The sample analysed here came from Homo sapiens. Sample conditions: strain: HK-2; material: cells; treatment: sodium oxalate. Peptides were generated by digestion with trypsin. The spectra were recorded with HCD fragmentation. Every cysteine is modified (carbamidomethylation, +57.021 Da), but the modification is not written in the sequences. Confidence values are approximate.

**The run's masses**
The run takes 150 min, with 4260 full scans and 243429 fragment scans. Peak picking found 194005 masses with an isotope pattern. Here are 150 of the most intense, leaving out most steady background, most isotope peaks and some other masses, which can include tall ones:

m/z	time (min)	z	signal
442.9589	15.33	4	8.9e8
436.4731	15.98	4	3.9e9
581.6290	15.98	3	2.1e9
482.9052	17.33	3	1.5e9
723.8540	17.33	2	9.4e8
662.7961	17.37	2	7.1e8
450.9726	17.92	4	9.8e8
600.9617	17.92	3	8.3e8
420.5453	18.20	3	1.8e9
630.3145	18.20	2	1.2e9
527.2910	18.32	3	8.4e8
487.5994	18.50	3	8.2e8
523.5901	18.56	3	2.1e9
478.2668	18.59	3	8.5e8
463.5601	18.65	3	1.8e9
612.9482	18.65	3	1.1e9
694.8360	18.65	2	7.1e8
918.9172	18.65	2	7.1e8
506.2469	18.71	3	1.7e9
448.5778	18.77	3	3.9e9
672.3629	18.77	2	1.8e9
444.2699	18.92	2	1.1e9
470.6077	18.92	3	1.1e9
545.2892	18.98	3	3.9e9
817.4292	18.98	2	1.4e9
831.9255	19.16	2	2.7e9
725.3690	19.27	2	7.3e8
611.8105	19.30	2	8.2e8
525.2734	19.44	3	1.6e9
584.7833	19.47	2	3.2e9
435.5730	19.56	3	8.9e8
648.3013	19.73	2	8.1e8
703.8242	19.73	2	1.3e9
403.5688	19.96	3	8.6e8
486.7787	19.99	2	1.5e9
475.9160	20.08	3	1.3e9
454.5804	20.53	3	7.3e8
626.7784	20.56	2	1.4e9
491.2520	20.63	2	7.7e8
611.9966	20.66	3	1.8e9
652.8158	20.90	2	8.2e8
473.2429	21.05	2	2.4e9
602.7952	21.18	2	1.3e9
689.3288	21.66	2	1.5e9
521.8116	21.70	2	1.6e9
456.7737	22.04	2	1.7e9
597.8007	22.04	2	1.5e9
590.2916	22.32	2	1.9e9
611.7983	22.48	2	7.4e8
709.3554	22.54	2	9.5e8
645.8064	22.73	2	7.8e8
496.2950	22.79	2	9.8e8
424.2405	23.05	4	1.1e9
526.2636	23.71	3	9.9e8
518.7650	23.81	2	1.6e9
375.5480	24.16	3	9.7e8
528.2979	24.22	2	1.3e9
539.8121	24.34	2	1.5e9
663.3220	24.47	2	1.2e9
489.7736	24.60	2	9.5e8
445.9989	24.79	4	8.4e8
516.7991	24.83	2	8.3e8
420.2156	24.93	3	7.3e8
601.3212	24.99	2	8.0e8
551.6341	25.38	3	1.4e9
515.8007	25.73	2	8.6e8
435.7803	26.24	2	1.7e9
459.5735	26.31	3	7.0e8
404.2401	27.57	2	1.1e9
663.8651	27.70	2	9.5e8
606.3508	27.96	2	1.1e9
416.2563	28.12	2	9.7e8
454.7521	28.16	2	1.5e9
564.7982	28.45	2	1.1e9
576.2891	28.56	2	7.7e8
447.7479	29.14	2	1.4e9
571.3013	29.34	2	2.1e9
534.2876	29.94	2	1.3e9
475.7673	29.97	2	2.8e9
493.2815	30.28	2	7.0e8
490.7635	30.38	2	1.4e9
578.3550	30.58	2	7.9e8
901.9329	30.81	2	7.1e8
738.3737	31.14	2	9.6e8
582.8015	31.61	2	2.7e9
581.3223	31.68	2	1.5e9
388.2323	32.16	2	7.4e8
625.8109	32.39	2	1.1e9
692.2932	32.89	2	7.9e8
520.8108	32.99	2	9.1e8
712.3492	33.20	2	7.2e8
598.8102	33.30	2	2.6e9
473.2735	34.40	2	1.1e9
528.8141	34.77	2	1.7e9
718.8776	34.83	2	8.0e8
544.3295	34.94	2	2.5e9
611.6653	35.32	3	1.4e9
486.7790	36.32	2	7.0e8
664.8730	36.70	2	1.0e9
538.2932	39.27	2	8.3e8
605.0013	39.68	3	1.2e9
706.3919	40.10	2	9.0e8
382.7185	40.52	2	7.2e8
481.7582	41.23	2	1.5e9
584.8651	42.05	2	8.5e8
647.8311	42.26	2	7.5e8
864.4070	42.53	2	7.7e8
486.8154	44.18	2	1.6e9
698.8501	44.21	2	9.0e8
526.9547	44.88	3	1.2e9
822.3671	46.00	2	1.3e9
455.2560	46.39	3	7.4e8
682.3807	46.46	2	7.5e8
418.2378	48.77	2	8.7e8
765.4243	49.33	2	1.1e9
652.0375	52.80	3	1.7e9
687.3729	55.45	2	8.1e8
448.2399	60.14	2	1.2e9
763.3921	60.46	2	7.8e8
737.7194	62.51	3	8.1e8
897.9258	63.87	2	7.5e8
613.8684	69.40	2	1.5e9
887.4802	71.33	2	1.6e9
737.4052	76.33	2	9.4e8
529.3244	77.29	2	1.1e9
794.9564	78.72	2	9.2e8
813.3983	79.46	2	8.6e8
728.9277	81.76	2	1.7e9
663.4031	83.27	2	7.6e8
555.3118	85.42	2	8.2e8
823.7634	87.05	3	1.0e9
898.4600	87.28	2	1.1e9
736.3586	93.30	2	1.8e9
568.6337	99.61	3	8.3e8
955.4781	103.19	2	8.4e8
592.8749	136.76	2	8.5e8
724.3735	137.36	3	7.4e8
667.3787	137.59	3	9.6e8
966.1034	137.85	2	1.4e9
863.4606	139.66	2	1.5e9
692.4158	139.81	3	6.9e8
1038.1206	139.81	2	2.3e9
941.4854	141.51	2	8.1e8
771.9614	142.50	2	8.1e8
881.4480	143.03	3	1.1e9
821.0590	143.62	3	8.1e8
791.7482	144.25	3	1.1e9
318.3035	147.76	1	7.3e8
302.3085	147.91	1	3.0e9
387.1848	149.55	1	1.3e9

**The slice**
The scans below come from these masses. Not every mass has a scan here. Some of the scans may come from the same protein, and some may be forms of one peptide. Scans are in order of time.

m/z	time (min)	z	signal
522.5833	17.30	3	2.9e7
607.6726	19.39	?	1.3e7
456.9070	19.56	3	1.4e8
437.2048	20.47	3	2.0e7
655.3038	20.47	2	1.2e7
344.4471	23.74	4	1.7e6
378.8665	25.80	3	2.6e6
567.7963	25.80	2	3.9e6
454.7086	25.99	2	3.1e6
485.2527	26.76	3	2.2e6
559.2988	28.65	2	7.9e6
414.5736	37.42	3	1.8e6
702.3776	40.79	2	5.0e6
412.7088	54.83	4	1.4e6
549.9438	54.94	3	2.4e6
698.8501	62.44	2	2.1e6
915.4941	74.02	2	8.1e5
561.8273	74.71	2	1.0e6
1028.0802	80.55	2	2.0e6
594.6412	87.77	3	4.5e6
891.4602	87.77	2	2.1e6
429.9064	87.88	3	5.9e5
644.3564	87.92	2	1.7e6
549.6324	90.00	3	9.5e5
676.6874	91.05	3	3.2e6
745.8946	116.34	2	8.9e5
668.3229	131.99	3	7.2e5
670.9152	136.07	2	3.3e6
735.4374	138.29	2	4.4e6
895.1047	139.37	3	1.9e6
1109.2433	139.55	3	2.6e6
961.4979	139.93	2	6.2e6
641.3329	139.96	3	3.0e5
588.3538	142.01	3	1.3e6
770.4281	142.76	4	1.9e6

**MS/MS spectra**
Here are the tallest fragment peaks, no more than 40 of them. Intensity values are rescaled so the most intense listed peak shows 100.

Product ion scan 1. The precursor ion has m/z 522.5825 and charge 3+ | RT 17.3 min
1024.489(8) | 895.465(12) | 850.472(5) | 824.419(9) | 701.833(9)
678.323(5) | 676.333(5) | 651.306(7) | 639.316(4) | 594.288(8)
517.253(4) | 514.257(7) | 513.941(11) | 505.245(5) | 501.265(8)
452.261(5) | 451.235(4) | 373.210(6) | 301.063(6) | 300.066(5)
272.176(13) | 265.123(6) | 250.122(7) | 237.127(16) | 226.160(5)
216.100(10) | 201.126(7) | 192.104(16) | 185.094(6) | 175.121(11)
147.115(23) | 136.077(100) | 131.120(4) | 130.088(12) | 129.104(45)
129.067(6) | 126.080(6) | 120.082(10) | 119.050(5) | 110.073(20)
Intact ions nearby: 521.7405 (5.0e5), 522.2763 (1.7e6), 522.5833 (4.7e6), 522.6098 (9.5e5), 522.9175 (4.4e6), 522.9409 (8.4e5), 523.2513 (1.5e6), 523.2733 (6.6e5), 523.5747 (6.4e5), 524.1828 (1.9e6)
Fragment ions: imm Y 136.077; y1-H2O 129.104; y1 147.115; a2 237.127; y1-NH3 130.088; y8 895.465; internal TN 216.100; y7 824.419; y12++ 701.833; y10++ 594.288; y9 1024.489; y11++ 651.306; b2 265.123; internal AG 129.067; y5 639.316
Proposed peptide: YTNYEAGKDDYVK
Probability correct: 99%
Protein: Glutathione S-transferase P (GSTP1, P09211)

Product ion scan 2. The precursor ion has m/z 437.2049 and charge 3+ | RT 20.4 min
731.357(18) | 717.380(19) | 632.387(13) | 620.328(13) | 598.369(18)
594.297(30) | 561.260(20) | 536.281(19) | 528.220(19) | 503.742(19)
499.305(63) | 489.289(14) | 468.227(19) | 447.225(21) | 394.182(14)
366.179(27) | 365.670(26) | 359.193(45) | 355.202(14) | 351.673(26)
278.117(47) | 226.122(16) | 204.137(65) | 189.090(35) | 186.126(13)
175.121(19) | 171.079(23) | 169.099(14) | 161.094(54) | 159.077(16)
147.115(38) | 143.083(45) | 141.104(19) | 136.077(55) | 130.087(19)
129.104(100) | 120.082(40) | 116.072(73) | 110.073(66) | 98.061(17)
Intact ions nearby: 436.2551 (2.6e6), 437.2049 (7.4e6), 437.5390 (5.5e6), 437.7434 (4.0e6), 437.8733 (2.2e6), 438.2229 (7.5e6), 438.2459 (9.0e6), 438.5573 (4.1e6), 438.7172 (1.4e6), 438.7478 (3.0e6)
Fragment ions: y1-H2O 129.104; imm H 110.073; y2 204.137; a2 161.094; imm F 120.082; y1 147.115; b2 189.090; y6 594.297; y7++ 366.179; b2-H2O 171.079; y5 447.225; y11++ 561.260; y10++ 503.742; y1-NH3 130.087; y9++ 468.227; y7 731.357; y2-H2O 186.126
Proposed peptide: STDAGFHFAGDGK
Probability correct: 99%
Protein: Integrin beta-1 (ITGB1, P05556)

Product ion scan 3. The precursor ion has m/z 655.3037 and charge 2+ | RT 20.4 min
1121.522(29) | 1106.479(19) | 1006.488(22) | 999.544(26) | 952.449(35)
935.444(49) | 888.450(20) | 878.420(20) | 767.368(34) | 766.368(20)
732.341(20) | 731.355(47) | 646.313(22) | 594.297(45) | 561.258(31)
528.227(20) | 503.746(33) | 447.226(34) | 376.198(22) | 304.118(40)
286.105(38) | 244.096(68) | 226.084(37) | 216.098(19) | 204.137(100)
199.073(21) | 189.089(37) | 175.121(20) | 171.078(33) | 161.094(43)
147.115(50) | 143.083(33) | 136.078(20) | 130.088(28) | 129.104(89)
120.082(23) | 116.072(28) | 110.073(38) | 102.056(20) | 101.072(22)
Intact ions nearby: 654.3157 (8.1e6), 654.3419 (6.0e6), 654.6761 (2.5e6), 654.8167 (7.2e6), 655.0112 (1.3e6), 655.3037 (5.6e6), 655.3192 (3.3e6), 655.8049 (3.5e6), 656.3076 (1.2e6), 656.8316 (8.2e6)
Same neutral mass as scan 2, in a different charge state and at about the same time. Recurring here: scan 2's b2, y1, y2, y5, y6, y7, y10++ and y11++.
Fragment ions: y2 204.137; y1-H2O 129.104; internal DAG 244.096; y1 147.115; y9 935.444; y7 731.355; y6 594.297; a2 161.094; b3 304.118; imm H 110.073; b3-H2O 286.105; b2 189.089; y5 447.226; b2-H2O 171.078; y10++ 503.746; y11++ 561.258; y11 1121.522; y1-NH3 130.088; imm F 120.082; y10 1006.488; y8 878.420
Proposed peptide: STDAGFHFAGDGK
Probability correct: 99%
Protein: Integrin beta-1 (ITGB1, P05556)

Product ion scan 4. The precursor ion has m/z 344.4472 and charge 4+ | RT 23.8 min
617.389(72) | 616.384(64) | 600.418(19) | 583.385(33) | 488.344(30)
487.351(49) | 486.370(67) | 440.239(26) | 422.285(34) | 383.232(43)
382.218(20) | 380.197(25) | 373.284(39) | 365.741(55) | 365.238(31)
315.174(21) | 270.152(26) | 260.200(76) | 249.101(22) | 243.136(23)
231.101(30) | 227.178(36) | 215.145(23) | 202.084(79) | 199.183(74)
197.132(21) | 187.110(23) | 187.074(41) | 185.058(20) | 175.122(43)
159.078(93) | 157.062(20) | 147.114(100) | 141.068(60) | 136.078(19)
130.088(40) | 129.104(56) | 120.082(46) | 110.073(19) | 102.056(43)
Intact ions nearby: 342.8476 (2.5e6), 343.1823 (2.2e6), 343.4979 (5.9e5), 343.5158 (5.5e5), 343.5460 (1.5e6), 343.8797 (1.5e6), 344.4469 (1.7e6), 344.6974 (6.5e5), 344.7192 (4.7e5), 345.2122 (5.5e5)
Fragment ions: none
Proposed peptide: no reliable match

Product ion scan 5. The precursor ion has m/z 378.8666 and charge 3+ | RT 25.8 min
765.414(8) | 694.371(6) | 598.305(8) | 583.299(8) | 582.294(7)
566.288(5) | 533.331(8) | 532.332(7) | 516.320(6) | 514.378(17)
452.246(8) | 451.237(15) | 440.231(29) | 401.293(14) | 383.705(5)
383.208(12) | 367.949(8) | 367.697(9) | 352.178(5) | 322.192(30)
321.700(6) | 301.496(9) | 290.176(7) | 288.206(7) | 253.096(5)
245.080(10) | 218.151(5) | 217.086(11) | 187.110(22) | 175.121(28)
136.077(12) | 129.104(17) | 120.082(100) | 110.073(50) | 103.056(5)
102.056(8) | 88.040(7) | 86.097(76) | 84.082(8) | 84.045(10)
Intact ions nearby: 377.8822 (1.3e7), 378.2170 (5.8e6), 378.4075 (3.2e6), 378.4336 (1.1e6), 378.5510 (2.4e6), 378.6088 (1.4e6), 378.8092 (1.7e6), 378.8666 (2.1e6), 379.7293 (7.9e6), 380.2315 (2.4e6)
Fragment ions: imm F 120.082; b4 440.231; y1 175.121; y3 451.237; imm E-H2O 84.045; y4 598.305; imm E 102.056; a1 88.040; y6++ 383.705
Proposed peptide: DRPAPFFER
Probability correct: 98%
Protein: Band 4.1-like protein 1 (EPB41L1, Q9H4G0)

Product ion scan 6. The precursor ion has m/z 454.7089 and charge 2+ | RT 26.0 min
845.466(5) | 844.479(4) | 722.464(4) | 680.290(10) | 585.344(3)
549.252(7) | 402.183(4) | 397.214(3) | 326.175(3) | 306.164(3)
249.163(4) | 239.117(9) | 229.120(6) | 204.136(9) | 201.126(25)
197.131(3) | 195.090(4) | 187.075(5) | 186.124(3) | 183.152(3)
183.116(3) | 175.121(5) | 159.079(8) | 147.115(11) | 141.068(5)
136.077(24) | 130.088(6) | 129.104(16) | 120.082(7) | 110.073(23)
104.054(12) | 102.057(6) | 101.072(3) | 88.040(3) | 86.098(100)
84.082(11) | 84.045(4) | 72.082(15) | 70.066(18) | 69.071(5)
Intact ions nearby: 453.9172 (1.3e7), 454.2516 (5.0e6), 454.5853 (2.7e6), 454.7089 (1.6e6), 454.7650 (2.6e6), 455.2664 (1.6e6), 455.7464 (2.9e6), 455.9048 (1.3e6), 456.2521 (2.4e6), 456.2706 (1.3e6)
Fragment ions: imm L/I 86.098; a2 201.126; imm M 104.054; y5 680.290; y4 549.252; b2 229.120; imm E 102.057; y1 175.121; imm E-H2O 84.045; y2 306.164; a1 88.040
Proposed peptide: DLMNEMR
Probability correct: 45%
Protein: Integrin beta-1 (ITGB1, P05556), if the peptide is right

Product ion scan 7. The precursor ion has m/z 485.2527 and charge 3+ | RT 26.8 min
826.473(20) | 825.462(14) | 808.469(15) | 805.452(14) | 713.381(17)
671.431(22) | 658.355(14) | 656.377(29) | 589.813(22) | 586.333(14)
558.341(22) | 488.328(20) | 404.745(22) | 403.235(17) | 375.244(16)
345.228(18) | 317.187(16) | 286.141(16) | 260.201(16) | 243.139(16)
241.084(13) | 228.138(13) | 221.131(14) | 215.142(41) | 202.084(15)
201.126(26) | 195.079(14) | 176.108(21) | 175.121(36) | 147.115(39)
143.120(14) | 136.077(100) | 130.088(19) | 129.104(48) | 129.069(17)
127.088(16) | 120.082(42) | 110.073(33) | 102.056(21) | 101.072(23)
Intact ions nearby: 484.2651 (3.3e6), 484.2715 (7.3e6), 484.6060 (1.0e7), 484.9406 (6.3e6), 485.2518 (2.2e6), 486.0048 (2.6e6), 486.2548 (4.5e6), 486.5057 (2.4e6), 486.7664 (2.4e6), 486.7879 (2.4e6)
Fragment ions: y1 175.121; imm H 110.073; imm Q 101.072; y7++ 404.745; y6 671.431; y5 558.341; y10-NH3++ 589.813; a1 102.056; y3 345.228; y7 808.469; b2-H2O 241.084
Proposed peptide: EEQQMHLNVGLR
Probability correct: 80%
Protein: Cytoplasmic dynein 1 heavy chain 1 (DYNC1H1, Q14204), if the peptide is right

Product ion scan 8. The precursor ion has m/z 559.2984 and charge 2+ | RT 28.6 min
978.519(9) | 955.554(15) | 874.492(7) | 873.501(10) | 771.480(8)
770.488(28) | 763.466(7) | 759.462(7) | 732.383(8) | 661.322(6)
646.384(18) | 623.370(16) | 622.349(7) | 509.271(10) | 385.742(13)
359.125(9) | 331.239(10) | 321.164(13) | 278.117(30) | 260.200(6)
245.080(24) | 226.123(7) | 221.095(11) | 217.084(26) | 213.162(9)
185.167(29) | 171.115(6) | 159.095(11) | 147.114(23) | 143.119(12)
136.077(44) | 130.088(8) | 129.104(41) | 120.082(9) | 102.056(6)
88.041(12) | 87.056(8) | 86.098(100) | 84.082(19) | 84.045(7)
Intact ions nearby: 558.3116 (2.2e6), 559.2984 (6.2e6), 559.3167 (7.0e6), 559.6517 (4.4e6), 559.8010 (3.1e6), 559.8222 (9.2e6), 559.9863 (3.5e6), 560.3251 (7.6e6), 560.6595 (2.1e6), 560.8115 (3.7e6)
Fragment ions: imm L/I 86.098; y1-H2O 129.104; a2 217.084; b2 245.080; y1 147.114; imm K-NH3 84.082; y6 646.384; a1 88.041; y8 873.501; y3 331.239; b3 359.125; y1-NH3 130.088; imm N 87.056; imm E-H2O 84.045; y7 759.462; y2 260.200; imm E 102.056
Proposed peptide: DENIDTVALK
Probability correct: 99%
Protein: Cytoplasmic dynein 1 heavy chain 1 (DYNC1H1, Q14204)

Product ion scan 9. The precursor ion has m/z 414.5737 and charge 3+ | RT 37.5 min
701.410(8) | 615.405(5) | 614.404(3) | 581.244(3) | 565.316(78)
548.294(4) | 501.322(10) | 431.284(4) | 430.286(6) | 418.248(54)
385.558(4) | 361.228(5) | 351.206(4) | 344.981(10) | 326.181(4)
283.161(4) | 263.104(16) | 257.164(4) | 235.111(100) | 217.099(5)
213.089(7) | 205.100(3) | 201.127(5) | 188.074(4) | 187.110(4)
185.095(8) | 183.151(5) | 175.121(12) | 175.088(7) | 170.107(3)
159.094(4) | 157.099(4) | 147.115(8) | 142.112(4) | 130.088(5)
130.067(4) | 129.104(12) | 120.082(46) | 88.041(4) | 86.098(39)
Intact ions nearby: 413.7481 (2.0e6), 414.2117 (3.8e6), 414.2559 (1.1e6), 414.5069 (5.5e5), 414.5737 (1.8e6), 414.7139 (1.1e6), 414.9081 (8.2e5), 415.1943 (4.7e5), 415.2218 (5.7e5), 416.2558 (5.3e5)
Fragment ions: imm L/I 86.098; y1-H2O 129.104; y1 147.115; b2 185.095; y6 701.410; y1-NH3 130.088; y4-NH3++ 201.127; imm W 159.094; imm D 88.041; y6++ 351.206; a2 157.099
Proposed peptide: SPDKIPWSALK
Probability correct: 40%
Protein: Cytoplasmic dynein 1 heavy chain 1 (DYNC1H1, Q14204), if the peptide is right

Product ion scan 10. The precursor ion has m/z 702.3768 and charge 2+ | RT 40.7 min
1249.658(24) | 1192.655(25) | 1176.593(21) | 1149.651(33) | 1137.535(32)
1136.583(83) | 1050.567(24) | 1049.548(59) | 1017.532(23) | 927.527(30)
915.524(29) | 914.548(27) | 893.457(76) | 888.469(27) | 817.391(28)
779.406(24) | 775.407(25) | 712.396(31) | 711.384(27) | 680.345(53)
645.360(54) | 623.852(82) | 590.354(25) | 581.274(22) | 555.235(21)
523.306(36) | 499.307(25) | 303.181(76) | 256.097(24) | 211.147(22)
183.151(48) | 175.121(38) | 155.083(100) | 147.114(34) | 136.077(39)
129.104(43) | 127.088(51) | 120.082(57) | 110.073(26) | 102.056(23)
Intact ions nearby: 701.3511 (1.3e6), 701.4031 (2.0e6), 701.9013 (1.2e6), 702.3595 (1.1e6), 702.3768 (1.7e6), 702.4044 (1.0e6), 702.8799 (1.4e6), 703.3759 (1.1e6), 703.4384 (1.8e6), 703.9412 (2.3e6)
Fragment ions: b2 155.083; y10 1136.583; y7 893.457; y2 303.181; y9 1049.548; y5 680.345; a2 127.088; internal PL-CO 183.151; imm Y 136.077; y1 175.121; y11 1249.658; y6 779.406; y4 581.274; internal PL 211.147
Proposed peptide: GPLSGVNVVYDQR
Probability correct: 99%
Protein: Transformer-2 protein homolog alpha (TRA2A, Q13595)

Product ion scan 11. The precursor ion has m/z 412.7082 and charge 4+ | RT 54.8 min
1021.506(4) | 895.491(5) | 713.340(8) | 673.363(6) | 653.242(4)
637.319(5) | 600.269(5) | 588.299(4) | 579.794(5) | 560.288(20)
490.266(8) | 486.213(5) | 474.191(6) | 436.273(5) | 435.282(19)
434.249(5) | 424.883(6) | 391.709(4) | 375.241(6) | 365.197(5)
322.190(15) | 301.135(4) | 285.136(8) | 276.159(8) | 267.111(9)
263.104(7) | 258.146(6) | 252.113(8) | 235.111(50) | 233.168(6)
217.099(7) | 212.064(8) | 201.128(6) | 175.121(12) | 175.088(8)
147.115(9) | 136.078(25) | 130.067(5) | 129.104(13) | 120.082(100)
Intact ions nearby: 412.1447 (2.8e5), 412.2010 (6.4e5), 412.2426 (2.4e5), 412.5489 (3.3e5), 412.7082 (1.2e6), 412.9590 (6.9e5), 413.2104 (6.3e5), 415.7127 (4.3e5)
Fragment ions: imm F 120.082; a2 235.111; imm Y 136.078; y4 560.288; y1-H2O 129.104; internal HE 267.111; y1 147.115; internal NH 252.113; internal FH 285.136; y2 276.159; b2 263.104; y5 673.363; y2-H2O 258.146; y10+++ 424.883; y9++ 579.794; internal INH 365.197; y2-NH3++ 130.067; internal NHYA 486.213; y8 1021.506
Proposed peptide: DFINHYANLFHEK
Probability correct: 99%
Protein: Cytoplasmic dynein 1 heavy chain 1 (DYNC1H1, Q14204)

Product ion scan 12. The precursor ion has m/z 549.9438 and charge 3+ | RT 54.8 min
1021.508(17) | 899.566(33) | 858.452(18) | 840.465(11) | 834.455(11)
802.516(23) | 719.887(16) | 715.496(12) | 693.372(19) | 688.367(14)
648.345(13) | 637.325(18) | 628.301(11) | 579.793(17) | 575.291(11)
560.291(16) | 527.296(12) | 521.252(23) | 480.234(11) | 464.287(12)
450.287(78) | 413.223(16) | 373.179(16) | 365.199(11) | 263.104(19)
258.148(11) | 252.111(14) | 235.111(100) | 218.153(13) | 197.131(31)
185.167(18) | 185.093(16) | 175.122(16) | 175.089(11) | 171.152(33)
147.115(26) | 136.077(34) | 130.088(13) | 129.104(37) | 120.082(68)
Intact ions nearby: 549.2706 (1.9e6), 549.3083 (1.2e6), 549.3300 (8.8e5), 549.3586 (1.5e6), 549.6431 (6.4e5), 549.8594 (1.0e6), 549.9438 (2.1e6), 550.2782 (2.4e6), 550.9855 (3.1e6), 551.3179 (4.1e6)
The same neutral mass as scan 11, in a different charge state and at about the same time. Recurring here: scan 11's b2, y1, y4, y8 and y9++.
Fragment ions: a2 235.111; imm F 120.082; y1-H2O 129.104; imm Y 136.077; y1 147.115; b2 263.104; y7 858.452; y9++ 579.793; y8 1021.508; y4 560.291; y3 413.223; y1-NH3 130.088; internal INH 365.199; y10-NH3++ 628.301; y2-H2O 258.148
Proposed peptide: DFINHYANLFHEK
Probability correct: 99%
Protein: Cytoplasmic dynein 1 heavy chain 1 (DYNC1H1, Q14204)

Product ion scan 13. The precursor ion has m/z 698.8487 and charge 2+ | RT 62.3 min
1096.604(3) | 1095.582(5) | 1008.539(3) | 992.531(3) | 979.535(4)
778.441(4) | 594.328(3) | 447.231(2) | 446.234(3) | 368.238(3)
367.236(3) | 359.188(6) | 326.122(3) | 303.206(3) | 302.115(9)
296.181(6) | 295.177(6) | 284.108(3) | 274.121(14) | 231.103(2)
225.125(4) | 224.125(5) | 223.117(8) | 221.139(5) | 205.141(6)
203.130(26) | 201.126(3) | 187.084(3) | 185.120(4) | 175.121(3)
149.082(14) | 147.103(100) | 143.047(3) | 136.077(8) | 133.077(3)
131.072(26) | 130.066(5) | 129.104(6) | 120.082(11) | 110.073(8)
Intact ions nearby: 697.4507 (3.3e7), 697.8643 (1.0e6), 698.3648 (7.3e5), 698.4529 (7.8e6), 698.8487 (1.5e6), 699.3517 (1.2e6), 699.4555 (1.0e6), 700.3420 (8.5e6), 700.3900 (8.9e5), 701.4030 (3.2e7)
Fragment ions: a2 274.121; b2 302.115; imm Y 136.077; y1-H2O 129.104; y10 1095.582; y7 778.441; b2-H2O 284.108; y3 303.206; y5 594.328; y9 1008.539
Proposed peptide: DWSTEALYQVGK
Probability correct: 75%
Protein: Cytoplasmic dynein 1 heavy chain 1 (DYNC1H1, Q14204), if the peptide is right

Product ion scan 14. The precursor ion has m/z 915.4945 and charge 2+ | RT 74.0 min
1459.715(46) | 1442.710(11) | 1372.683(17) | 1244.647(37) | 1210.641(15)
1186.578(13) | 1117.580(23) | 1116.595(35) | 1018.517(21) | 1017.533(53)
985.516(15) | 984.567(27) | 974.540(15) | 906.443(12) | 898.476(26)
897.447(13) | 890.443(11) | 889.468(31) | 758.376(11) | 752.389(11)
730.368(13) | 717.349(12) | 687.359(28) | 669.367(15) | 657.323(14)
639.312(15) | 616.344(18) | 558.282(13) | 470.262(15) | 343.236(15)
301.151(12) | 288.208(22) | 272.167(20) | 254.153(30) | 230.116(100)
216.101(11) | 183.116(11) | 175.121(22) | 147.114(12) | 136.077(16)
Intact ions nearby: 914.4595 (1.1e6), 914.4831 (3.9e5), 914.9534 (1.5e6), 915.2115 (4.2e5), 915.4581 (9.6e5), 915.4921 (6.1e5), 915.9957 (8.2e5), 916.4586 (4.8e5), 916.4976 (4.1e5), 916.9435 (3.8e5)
Fragment ions: y8 1017.533; y12 1459.715; y10 1244.647; y9 1116.595; y7 889.468; b3-H2O 254.153; y1 175.121; y2 288.208; b3 272.167; y5 616.344; y11 1372.683; y12++ 730.368; b2-H2O 183.116; internal SQ 216.101; y12-NH3 1442.710
Proposed peptide: LSAVSQQVQCIQEALR
Probability correct: 99%
Protein: Cytoplasmic dynein 1 heavy chain 1 (DYNC1H1, Q14204)

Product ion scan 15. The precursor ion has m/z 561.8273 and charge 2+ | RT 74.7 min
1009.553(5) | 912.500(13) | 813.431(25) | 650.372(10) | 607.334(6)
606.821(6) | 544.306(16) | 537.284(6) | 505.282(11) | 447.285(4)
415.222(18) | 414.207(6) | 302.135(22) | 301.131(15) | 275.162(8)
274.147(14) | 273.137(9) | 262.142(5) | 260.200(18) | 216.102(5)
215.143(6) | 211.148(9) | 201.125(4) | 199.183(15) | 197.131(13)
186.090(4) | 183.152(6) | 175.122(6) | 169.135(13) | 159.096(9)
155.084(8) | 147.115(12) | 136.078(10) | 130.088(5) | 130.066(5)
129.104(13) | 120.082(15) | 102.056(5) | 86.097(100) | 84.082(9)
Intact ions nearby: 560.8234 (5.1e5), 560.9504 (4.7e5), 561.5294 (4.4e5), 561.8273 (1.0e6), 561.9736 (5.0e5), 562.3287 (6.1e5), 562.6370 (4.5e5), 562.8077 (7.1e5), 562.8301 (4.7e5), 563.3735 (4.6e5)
Fragment ions: imm L/I 86.097; y6 813.431; imm F 120.082; internal PV-CO 169.135; y7 912.500; internal PV 197.131; y8++ 505.282; imm Y 136.078; y5 650.372; b2 211.148; y1 175.122; a2 183.152; y4 537.284; y8 1009.553
Proposed peptide: LPVYLNFTR
Probability correct: 99%
Protein: Cytoplasmic dynein 1 heavy chain 1 (DYNC1H1, Q14204)

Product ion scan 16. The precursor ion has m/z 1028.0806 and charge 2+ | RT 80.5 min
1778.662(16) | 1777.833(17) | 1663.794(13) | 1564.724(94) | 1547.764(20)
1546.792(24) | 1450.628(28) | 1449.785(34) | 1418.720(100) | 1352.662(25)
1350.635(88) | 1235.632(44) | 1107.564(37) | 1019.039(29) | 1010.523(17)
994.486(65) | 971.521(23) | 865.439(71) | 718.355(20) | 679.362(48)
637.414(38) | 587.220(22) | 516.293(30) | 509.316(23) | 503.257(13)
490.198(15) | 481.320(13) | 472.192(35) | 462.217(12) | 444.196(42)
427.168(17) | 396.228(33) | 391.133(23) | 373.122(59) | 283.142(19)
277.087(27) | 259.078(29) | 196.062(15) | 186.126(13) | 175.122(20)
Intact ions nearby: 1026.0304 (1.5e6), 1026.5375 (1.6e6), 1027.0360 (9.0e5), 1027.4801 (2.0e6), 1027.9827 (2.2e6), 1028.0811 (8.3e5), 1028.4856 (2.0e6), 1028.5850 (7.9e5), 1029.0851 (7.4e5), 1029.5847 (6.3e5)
Fragment ions: y13 1418.720; b6 637.414; b4 396.228; y14 1546.792; y18++ 971.521; b5 509.316; y7 718.355; internal PGQ 283.142; y5 503.257; y2-H2O 186.126
Proposed peptide: LPGQLKPFETLLSQNQGGK
Probability correct: 75%
Protein: Glutathione S-transferase P (GSTP1, P09211), if the peptide is right

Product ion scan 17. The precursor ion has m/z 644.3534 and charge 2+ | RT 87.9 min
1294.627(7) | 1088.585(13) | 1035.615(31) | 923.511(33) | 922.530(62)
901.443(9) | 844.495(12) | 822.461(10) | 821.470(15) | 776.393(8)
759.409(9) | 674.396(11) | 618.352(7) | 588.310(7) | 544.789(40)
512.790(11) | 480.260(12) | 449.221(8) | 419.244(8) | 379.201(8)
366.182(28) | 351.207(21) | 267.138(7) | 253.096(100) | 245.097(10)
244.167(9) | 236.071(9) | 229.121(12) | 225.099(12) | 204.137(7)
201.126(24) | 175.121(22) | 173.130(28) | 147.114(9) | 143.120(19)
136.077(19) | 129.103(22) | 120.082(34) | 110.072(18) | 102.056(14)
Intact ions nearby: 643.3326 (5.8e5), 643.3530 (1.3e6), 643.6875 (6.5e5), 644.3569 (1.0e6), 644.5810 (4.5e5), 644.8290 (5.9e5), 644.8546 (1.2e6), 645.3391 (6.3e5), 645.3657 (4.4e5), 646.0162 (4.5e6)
Fragment ions: b2 253.096; y8 922.530; imm F 120.082; y9 1035.615; b3 366.182; y1 175.121; imm H 110.072; a2 225.099; b4-H2O 449.221
Proposed peptide: DHITFAMLLAR
Probability correct: 90%
Protein: Cytoplasmic dynein 1 heavy chain 1 (DYNC1H1, Q14204)

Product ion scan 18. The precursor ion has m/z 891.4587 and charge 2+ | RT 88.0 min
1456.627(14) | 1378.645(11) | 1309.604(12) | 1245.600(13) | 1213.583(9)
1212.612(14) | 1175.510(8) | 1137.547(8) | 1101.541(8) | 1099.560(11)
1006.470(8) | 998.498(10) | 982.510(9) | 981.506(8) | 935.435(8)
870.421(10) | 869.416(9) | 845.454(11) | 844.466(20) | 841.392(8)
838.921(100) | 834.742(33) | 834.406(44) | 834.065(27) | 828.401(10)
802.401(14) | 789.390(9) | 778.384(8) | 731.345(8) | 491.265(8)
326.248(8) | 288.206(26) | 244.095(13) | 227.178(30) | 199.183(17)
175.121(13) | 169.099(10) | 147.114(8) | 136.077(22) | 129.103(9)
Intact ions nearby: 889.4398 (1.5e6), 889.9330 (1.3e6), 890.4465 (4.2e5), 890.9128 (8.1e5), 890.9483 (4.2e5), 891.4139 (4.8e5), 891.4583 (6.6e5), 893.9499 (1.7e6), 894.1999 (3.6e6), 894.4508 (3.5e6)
Compared with scan 3, this peptide measures about 472.31 Da heavier. Shared peaks include scan 3's y1, y7, y9 and y10.
Fragment ions: b2 227.178; a2 199.183; y14 1456.627; y13 1309.604; y1-H2O 129.103; y1 147.114; y10 1006.470; y7 731.345; b3 326.248; y9 935.435
Proposed peptide: LLVFSTDAGFHFAGDGK
Probability correct: 90%
Protein: Integrin beta-1 (ITGB1, P05556)

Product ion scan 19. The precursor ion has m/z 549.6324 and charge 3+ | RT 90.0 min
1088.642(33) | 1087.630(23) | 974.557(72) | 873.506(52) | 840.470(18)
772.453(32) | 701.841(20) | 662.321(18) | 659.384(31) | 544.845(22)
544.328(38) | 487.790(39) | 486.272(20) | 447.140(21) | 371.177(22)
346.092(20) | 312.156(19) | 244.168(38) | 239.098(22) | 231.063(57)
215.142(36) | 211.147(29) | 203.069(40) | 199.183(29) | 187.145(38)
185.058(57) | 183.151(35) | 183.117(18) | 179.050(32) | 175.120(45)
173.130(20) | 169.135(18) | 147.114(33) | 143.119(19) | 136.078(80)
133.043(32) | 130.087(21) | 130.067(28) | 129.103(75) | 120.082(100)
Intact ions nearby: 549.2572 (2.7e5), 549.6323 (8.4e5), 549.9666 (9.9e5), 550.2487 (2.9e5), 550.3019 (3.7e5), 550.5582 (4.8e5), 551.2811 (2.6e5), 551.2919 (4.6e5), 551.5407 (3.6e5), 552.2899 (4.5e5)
Fragment ions: y8 974.557; b2 231.063; y7 873.506; y1 175.120; a2 203.069; y8++ 487.790; y9++ 544.328; y6 772.453; y5 659.384; y9 1087.630; b4 447.140; b3 346.092
Proposed peptide: DDDTIITTLENLKR
Probability correct: 99%
Protein: Cytoplasmic dynein 1 heavy chain 1 (DYNC1H1, Q14204)

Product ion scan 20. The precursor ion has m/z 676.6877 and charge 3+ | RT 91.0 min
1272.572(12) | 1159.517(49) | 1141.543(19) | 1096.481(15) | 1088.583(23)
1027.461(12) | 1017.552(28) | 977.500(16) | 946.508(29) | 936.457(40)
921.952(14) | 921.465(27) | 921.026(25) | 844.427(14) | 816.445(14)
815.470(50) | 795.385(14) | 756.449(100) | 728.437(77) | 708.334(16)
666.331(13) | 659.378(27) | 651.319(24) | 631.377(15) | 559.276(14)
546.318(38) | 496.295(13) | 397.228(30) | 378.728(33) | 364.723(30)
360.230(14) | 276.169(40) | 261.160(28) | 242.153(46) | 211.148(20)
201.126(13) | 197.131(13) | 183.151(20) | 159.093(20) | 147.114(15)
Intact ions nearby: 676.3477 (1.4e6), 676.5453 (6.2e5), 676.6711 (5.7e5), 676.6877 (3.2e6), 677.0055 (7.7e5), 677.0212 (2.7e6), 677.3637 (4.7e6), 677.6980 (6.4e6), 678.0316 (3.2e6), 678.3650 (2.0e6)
Fragment ions: y6 756.449; b10 1159.517; y4 546.318; y6++ 378.728; internal PIW 397.228; y2 261.160; y5 659.378; imm W 159.093; b6 708.334; y1 147.114; b7 795.385; y3 360.230; internal PIWV 496.295; b9-H2O 1027.461; b11 1272.572
Proposed peptide: DDLNLHSYSNLPIWVNK
Probability correct: 90%
Protein: Cytoplasmic dynein 1 heavy chain 1 (DYNC1H1, Q14204)

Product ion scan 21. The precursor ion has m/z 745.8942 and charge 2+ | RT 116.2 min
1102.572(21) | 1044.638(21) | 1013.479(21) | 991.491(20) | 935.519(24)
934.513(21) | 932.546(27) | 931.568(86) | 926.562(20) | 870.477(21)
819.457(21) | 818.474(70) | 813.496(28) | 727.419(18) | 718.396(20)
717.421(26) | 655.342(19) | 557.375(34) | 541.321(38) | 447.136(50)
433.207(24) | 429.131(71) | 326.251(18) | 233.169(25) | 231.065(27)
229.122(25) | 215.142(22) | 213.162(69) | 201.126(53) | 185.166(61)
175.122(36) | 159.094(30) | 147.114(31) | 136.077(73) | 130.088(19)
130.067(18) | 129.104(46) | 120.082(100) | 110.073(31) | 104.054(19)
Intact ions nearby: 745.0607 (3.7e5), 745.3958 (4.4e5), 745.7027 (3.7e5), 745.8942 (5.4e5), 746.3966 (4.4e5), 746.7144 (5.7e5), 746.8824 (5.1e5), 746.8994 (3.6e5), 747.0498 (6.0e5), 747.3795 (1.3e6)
Compared with scan 19, the neutral mass is about 156.10 Da lighter. Recurring here: scan 19's b2 and b4. Moved by the same mass: scan 19's y7 to 717.421 (y6 here), y8 to 818.474 (y7 here).
Fragment ions: y8 931.568; b4-H2O 429.131; y7 818.474; b4 447.136; y1-H2O 129.104; y1 147.114; b2 231.065; y6 717.421; y9 1044.638; y1-NH3 130.088
Proposed peptide: DDDTIITTLENLK
Probability correct: 90%
Protein: Cytoplasmic dynein 1 heavy chain 1 (DYNC1H1, Q14204)

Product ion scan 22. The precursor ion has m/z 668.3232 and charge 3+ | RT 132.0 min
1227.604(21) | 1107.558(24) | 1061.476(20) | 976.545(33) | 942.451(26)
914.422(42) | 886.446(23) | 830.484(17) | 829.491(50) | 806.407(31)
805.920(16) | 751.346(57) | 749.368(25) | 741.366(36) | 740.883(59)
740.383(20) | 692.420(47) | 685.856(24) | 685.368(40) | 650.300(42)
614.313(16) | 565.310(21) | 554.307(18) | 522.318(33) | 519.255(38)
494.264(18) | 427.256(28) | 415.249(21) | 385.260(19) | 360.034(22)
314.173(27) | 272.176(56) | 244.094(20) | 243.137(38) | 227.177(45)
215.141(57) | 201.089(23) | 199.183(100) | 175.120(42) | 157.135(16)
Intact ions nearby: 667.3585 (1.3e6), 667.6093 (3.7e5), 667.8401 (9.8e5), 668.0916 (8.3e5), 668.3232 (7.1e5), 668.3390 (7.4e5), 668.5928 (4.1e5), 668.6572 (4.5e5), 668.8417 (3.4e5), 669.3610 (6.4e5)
Fragment ions: y6 751.346; y5 650.300; y1 175.120; y4 519.255; y8 1061.476; b5-H2O 494.264
Proposed peptide: EPLTAAMVEFYTMSQER
Probability correct: 90%
Protein: Cytoplasmic dynein 1 heavy chain 1 (DYNC1H1, Q14204)

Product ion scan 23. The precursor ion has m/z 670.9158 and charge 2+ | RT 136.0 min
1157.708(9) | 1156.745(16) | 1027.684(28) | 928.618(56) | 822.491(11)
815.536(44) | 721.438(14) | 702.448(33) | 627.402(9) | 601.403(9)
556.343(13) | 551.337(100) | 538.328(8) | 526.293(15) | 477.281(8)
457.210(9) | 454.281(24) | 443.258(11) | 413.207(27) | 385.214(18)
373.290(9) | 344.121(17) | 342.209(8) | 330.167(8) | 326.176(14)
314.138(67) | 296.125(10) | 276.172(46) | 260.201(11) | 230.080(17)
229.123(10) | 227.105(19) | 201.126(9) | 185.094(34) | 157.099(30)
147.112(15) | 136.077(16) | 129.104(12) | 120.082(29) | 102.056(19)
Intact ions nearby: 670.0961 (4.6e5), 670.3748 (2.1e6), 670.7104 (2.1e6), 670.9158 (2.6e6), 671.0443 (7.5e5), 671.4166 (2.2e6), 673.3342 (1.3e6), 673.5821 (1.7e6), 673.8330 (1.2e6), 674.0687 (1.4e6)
Fragment ions: b3 314.138; y8 928.618; y7 815.536; b2 185.094; y6 702.448; a2 157.099; y9 1027.684; b4 413.207; imm E 102.056; internal PE 227.105; a4 385.214; y10 1156.745; y1 147.112; b5 526.293; internal PEV 326.176; y1-H2O 129.104; internal LTLD 443.258; y2 260.201; internal EV 229.123; b3-H2O 296.125; y3 373.290; y11++ 627.402; internal EV-CO 201.126; y5 601.403; internal EVL 342.209; internal TLD 330.167
Proposed peptide: SPEVLLTLDILK
Probability correct: 99%
Protein: Cytoplasmic dynein 1 heavy chain 1 (DYNC1H1, Q14204)

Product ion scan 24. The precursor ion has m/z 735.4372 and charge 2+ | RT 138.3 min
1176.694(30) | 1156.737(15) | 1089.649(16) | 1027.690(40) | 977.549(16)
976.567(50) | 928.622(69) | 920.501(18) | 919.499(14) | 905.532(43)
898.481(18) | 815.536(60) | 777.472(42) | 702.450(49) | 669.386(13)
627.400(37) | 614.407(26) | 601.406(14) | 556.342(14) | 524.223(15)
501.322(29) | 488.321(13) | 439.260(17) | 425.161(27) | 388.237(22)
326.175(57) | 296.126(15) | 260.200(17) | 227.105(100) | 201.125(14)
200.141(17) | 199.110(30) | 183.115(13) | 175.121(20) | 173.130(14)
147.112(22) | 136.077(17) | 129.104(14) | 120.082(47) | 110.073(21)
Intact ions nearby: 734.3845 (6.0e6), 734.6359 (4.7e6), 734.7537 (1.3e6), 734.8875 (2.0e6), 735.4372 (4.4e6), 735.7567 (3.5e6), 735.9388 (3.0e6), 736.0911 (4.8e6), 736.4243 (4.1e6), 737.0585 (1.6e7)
Compared with scan 23, this peptide measures about 129.04 Da heavier. The peaks in common include scan 23's y2, y5, y6, y7, y8, y9, y10 and y11++.
Fragment ions: y8 928.622; y7 815.536; internal PEV 326.175; y6 702.450; y9 1027.690; y11++ 627.400; y1 147.112; y2 260.200; internal PEVL 439.260; b3-H2O 296.126; y10 1156.737; y5 601.406; y1-H2O 129.104
Proposed peptide: ESPEVLLTLDILK
Probability correct: 99%
Protein: Cytoplasmic dynein 1 heavy chain 1 (DYNC1H1, Q14204)

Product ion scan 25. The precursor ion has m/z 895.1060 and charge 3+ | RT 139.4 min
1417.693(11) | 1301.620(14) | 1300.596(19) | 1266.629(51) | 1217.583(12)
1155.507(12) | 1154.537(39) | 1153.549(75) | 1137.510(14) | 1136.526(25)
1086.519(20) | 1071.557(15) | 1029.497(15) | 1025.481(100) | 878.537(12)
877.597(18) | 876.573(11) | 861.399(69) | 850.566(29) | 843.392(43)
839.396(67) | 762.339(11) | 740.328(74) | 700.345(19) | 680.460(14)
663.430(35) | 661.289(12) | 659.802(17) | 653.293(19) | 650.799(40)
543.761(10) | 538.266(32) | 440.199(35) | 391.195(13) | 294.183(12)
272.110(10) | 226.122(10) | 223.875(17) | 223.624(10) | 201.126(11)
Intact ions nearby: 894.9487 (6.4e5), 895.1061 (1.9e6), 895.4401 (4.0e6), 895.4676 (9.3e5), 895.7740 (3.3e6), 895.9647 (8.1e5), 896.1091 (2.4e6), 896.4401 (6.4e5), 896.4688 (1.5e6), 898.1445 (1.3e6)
Fragment ions: y8 1025.481; y9 1153.549; y6 740.328; b7 861.399; y7 839.396; y10 1266.629; b7-H2O 843.392; b12-H2O++ 650.799; y4 538.266; y9-NH3 1136.526; b10 1086.519; y5 653.293; b13-H2O++ 700.345; b12-H2O 1300.596; b12++ 659.802; b9 1029.497; y3 391.195; b5 661.289; b13 1417.693; b6 762.339; internal TV 201.126; b10++ 543.761; internal PAG 226.122
Proposed peptide: SWSHYTVPAGMTVIQWVSDFSER
Probability correct: 99%
Protein: Cytoplasmic dynein 1 heavy chain 1 (DYNC1H1, Q14204)

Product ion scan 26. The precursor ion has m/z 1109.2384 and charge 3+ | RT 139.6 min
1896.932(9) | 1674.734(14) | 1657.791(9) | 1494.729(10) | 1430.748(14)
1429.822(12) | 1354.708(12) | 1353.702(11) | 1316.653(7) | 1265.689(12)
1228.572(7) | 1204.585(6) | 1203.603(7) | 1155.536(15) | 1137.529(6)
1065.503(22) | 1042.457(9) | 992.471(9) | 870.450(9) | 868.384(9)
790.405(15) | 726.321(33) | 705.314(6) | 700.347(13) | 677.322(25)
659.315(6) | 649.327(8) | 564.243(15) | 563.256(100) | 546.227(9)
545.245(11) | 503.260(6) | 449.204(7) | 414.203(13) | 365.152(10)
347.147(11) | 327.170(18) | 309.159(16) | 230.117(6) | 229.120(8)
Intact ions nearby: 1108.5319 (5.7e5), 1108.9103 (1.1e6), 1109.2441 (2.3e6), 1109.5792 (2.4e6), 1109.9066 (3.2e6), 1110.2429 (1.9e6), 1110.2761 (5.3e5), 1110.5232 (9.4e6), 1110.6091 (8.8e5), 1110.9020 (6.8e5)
Fragment ions: b11 1430.748; y6 700.347; y12 M+1 1354.708; y12 1353.702; b4-NH3 545.245; y8 870.450; b9 1204.585
Proposed peptide: REEFVQ[+0.9840]WVELLPDTQTPSWLGLPNNAER
Probability correct: 20%
Competing matches: R[+0.9840]EEFVQWVELLPDTQTPSWLGLPNNAER, 10%
Protein: Cytoplasmic dynein 1 heavy chain 1 (DYNC1H1, Q14204), if the peptide is right

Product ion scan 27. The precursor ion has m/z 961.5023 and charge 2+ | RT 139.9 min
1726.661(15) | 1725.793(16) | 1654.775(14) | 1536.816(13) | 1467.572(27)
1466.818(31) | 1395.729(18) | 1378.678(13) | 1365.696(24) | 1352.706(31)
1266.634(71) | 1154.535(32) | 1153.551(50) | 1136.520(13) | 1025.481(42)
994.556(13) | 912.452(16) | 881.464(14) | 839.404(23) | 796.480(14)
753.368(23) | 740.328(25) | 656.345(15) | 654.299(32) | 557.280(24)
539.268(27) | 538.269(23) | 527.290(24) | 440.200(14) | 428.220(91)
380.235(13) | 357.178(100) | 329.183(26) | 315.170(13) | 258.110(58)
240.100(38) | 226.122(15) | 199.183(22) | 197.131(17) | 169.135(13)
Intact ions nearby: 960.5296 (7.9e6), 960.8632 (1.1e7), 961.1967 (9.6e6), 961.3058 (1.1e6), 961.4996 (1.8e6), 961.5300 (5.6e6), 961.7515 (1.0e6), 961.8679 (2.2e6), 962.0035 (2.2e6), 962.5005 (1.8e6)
Compared with scan 25, the neutral mass is about 761.31 Da lighter. The peaks in common include that scan's y4, y6, y7, y8, y9 and y10.
Fragment ions: y10 1266.634; y9 1153.551; y8 1025.481; b6-H2O 539.268; y6 740.328; b6 557.280; y11 1365.696; y7 839.404; y4 538.269; b2 197.131; internal PAG 226.122; b7 656.345; y9-NH3 1136.520; a2 169.135
Proposed peptide: VPAGMTVIQWVSDFSER
Probability correct: 90%
Protein: Cytoplasmic dynein 1 heavy chain 1 (DYNC1H1, Q14204)

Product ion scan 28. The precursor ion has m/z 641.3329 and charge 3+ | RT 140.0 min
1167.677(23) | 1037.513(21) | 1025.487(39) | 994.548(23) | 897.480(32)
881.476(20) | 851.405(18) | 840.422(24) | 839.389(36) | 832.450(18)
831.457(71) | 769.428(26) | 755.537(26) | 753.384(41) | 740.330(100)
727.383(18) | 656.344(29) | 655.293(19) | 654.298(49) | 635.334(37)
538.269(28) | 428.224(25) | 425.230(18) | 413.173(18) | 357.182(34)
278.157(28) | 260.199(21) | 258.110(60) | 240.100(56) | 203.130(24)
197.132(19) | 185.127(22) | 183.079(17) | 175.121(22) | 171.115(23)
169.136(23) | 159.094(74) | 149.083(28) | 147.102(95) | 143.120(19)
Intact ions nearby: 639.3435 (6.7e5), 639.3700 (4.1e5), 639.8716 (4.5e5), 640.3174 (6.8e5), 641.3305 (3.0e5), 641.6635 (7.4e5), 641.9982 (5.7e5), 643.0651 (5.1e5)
Same neutral mass as scan 27, in a different charge state and at about the same time. Recurring here: that scan's b2, b7, y4, y6, y7 and y8.
Fragment ions: y6 740.330; imm W 159.094; y8 1025.487; prec-H2O+++ 635.334; y7 839.389; b9 897.480; b7 656.344; y4 538.269; b8 769.428; a2 169.136; y1 175.121; b2 197.132
Proposed peptide: VPAGMTVIQWVSDFSER
Probability correct: 99%
Protein: Cytoplasmic dynein 1 heavy chain 1 (DYNC1H1, Q14204)

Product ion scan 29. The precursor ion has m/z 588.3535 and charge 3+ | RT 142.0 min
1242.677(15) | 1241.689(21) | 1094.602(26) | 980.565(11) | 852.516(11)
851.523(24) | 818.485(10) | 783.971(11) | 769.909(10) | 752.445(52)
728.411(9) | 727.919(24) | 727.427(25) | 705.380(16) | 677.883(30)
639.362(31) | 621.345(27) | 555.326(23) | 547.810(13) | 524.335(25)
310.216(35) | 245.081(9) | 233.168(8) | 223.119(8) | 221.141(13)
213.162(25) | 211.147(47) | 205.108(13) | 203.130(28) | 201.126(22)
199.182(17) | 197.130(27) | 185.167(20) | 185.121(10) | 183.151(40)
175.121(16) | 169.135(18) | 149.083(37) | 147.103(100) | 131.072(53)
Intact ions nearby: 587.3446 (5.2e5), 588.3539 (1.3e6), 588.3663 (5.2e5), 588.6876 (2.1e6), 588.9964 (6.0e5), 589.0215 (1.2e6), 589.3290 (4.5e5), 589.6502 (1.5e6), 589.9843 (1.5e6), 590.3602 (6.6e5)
Fragment ions: y6 752.445; b3 310.216; y5 639.362; y11++ 677.883; b2 197.130; y10++ 621.345; y9 1094.602; y12++ 727.427; y4 524.335; y7 851.523; y14+++ 555.326; y10 1241.689; a2 169.135; y1 175.121; y9++ 547.810; y8 980.565; y13++ 783.971
Proposed peptide: VPLVLFNEVLDHVLR
Probability correct: 99%
Protein: Cytoplasmic dynein 1 heavy chain 1 (DYNC1H1, Q14204)

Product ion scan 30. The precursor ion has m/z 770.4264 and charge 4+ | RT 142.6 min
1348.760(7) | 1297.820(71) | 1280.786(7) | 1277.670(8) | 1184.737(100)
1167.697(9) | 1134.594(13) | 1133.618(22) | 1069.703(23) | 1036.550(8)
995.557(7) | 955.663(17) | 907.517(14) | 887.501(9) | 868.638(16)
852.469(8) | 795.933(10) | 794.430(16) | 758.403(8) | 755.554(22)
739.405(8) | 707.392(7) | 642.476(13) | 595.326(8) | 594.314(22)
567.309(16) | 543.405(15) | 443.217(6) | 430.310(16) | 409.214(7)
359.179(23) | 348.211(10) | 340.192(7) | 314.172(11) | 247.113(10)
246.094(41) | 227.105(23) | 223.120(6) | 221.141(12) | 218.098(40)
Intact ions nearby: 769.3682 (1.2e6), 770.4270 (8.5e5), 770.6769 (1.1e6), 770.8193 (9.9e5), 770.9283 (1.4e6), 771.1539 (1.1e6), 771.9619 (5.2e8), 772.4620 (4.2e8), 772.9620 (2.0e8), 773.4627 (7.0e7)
Fragment ions: y5 594.314; y10 1133.618; y10++ 567.309; y7 794.430; y8 907.517; b20-NH3++ 1134.594; b3 314.172; y2 247.113; b14++ 795.933; b15++ 852.469; y9 1036.550; internal EIP 340.192; b12 1348.760; y6 707.392; internal AELE 443.217
Proposed peptide: IAELEMGLLHLQQNIEIPEISLPIHPM
Probability correct: 90%
Protein: Cytoplasmic dynein 1 heavy chain 1 (DYNC1H1, Q14204)

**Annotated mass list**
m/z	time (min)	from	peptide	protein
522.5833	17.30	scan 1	YTNYEAGKDDYVK	GSTP1
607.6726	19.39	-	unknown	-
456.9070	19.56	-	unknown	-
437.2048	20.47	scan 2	STDAGFHFAGDGK	ITGB1
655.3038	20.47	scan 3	STDAGFHFAGDGK	ITGB1
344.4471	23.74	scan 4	unknown	-
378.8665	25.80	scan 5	DRPAPFFER	EPB41L1
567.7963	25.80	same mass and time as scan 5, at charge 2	DRPAPFFER	EPB41L1
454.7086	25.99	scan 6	DLMNEMR (only a guess)	ITGB1, if the peptide is right
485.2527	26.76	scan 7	EEQQMHLNVGLR (uncertain)	DYNC1H1, if the peptide is right
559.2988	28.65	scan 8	DENIDTVALK	DYNC1H1
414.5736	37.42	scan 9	SPDKIPWSALK (only a guess)	DYNC1H1, if the peptide is right
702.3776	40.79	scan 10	GPLSGVNVVYDQR	TRA2A
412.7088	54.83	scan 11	DFINHYANLFHEK	DYNC1H1
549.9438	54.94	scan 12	DFINHYANLFHEK	DYNC1H1
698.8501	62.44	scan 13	DWSTEALYQVGK (uncertain)	DYNC1H1, if the peptide is right
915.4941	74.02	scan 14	LSAVSQQVQCIQEALR	DYNC1H1
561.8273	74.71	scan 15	LPVYLNFTR	DYNC1H1
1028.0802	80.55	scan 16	LPGQLKPFETLLSQNQGGK (uncertain)	GSTP1, if the peptide is right
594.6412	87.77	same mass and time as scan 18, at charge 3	LLVFSTDAGFHFAGDGK	ITGB1
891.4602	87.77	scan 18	LLVFSTDAGFHFAGDGK	ITGB1
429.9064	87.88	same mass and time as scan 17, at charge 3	DHITFAMLLAR	DYNC1H1
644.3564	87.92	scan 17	DHITFAMLLAR	DYNC1H1
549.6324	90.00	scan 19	DDDTIITTLENLKR	DYNC1H1
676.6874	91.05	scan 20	DDLNLHSYSNLPIWVNK	DYNC1H1
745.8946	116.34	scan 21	DDDTIITTLENLK	DYNC1H1
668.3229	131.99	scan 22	EPLTAAMVEFYTMSQER	DYNC1H1
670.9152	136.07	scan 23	SPEVLLTLDILK	DYNC1H1
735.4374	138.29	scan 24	ESPEVLLTLDILK	DYNC1H1
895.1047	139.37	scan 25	SWSHYTVPAGMTVIQWVSDFSER	DYNC1H1
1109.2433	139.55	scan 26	REEFVQ[+0.9840]WVELLPDTQTPSWLGLPNNAER (only a guess)	DYNC1H1, if the peptide is right
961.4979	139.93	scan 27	VPAGMTVIQWVSDFSER	DYNC1H1
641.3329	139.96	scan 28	VPAGMTVIQWVSDFSER	DYNC1H1
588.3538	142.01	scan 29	VPLVLFNEVLDHVLR	DYNC1H1
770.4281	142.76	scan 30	IAELEMGLLHLQQNIEIPEISLPIHPM	DYNC1H1

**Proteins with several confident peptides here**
- Scans 2, 3 and 18: 2 peptides of Integrin beta-1 (ITGB1, P05556). These scans cover residues 273-289 of its 798 residues. Scan 6 may belong here too.
- Scans 8, 11, 12, 14, 15, 17, 19, 20, 21, 22, 23, 24, 25, 27, 28, 29 and 30: 15 peptides of Cytoplasmic dynein 1 heavy chain 1 (DYNC1H1, Q14204). These scans cover residues 186-212, 293-305, 886-902, 1968-1983, 2767-2783, 2847-2856, 2907-2921, 3178-3190, 3762-3775, 3879-3889, 4463-4485 and 4607-4615 of its 4646 residues. Scans 7, 9, 13 and 26 may belong here too.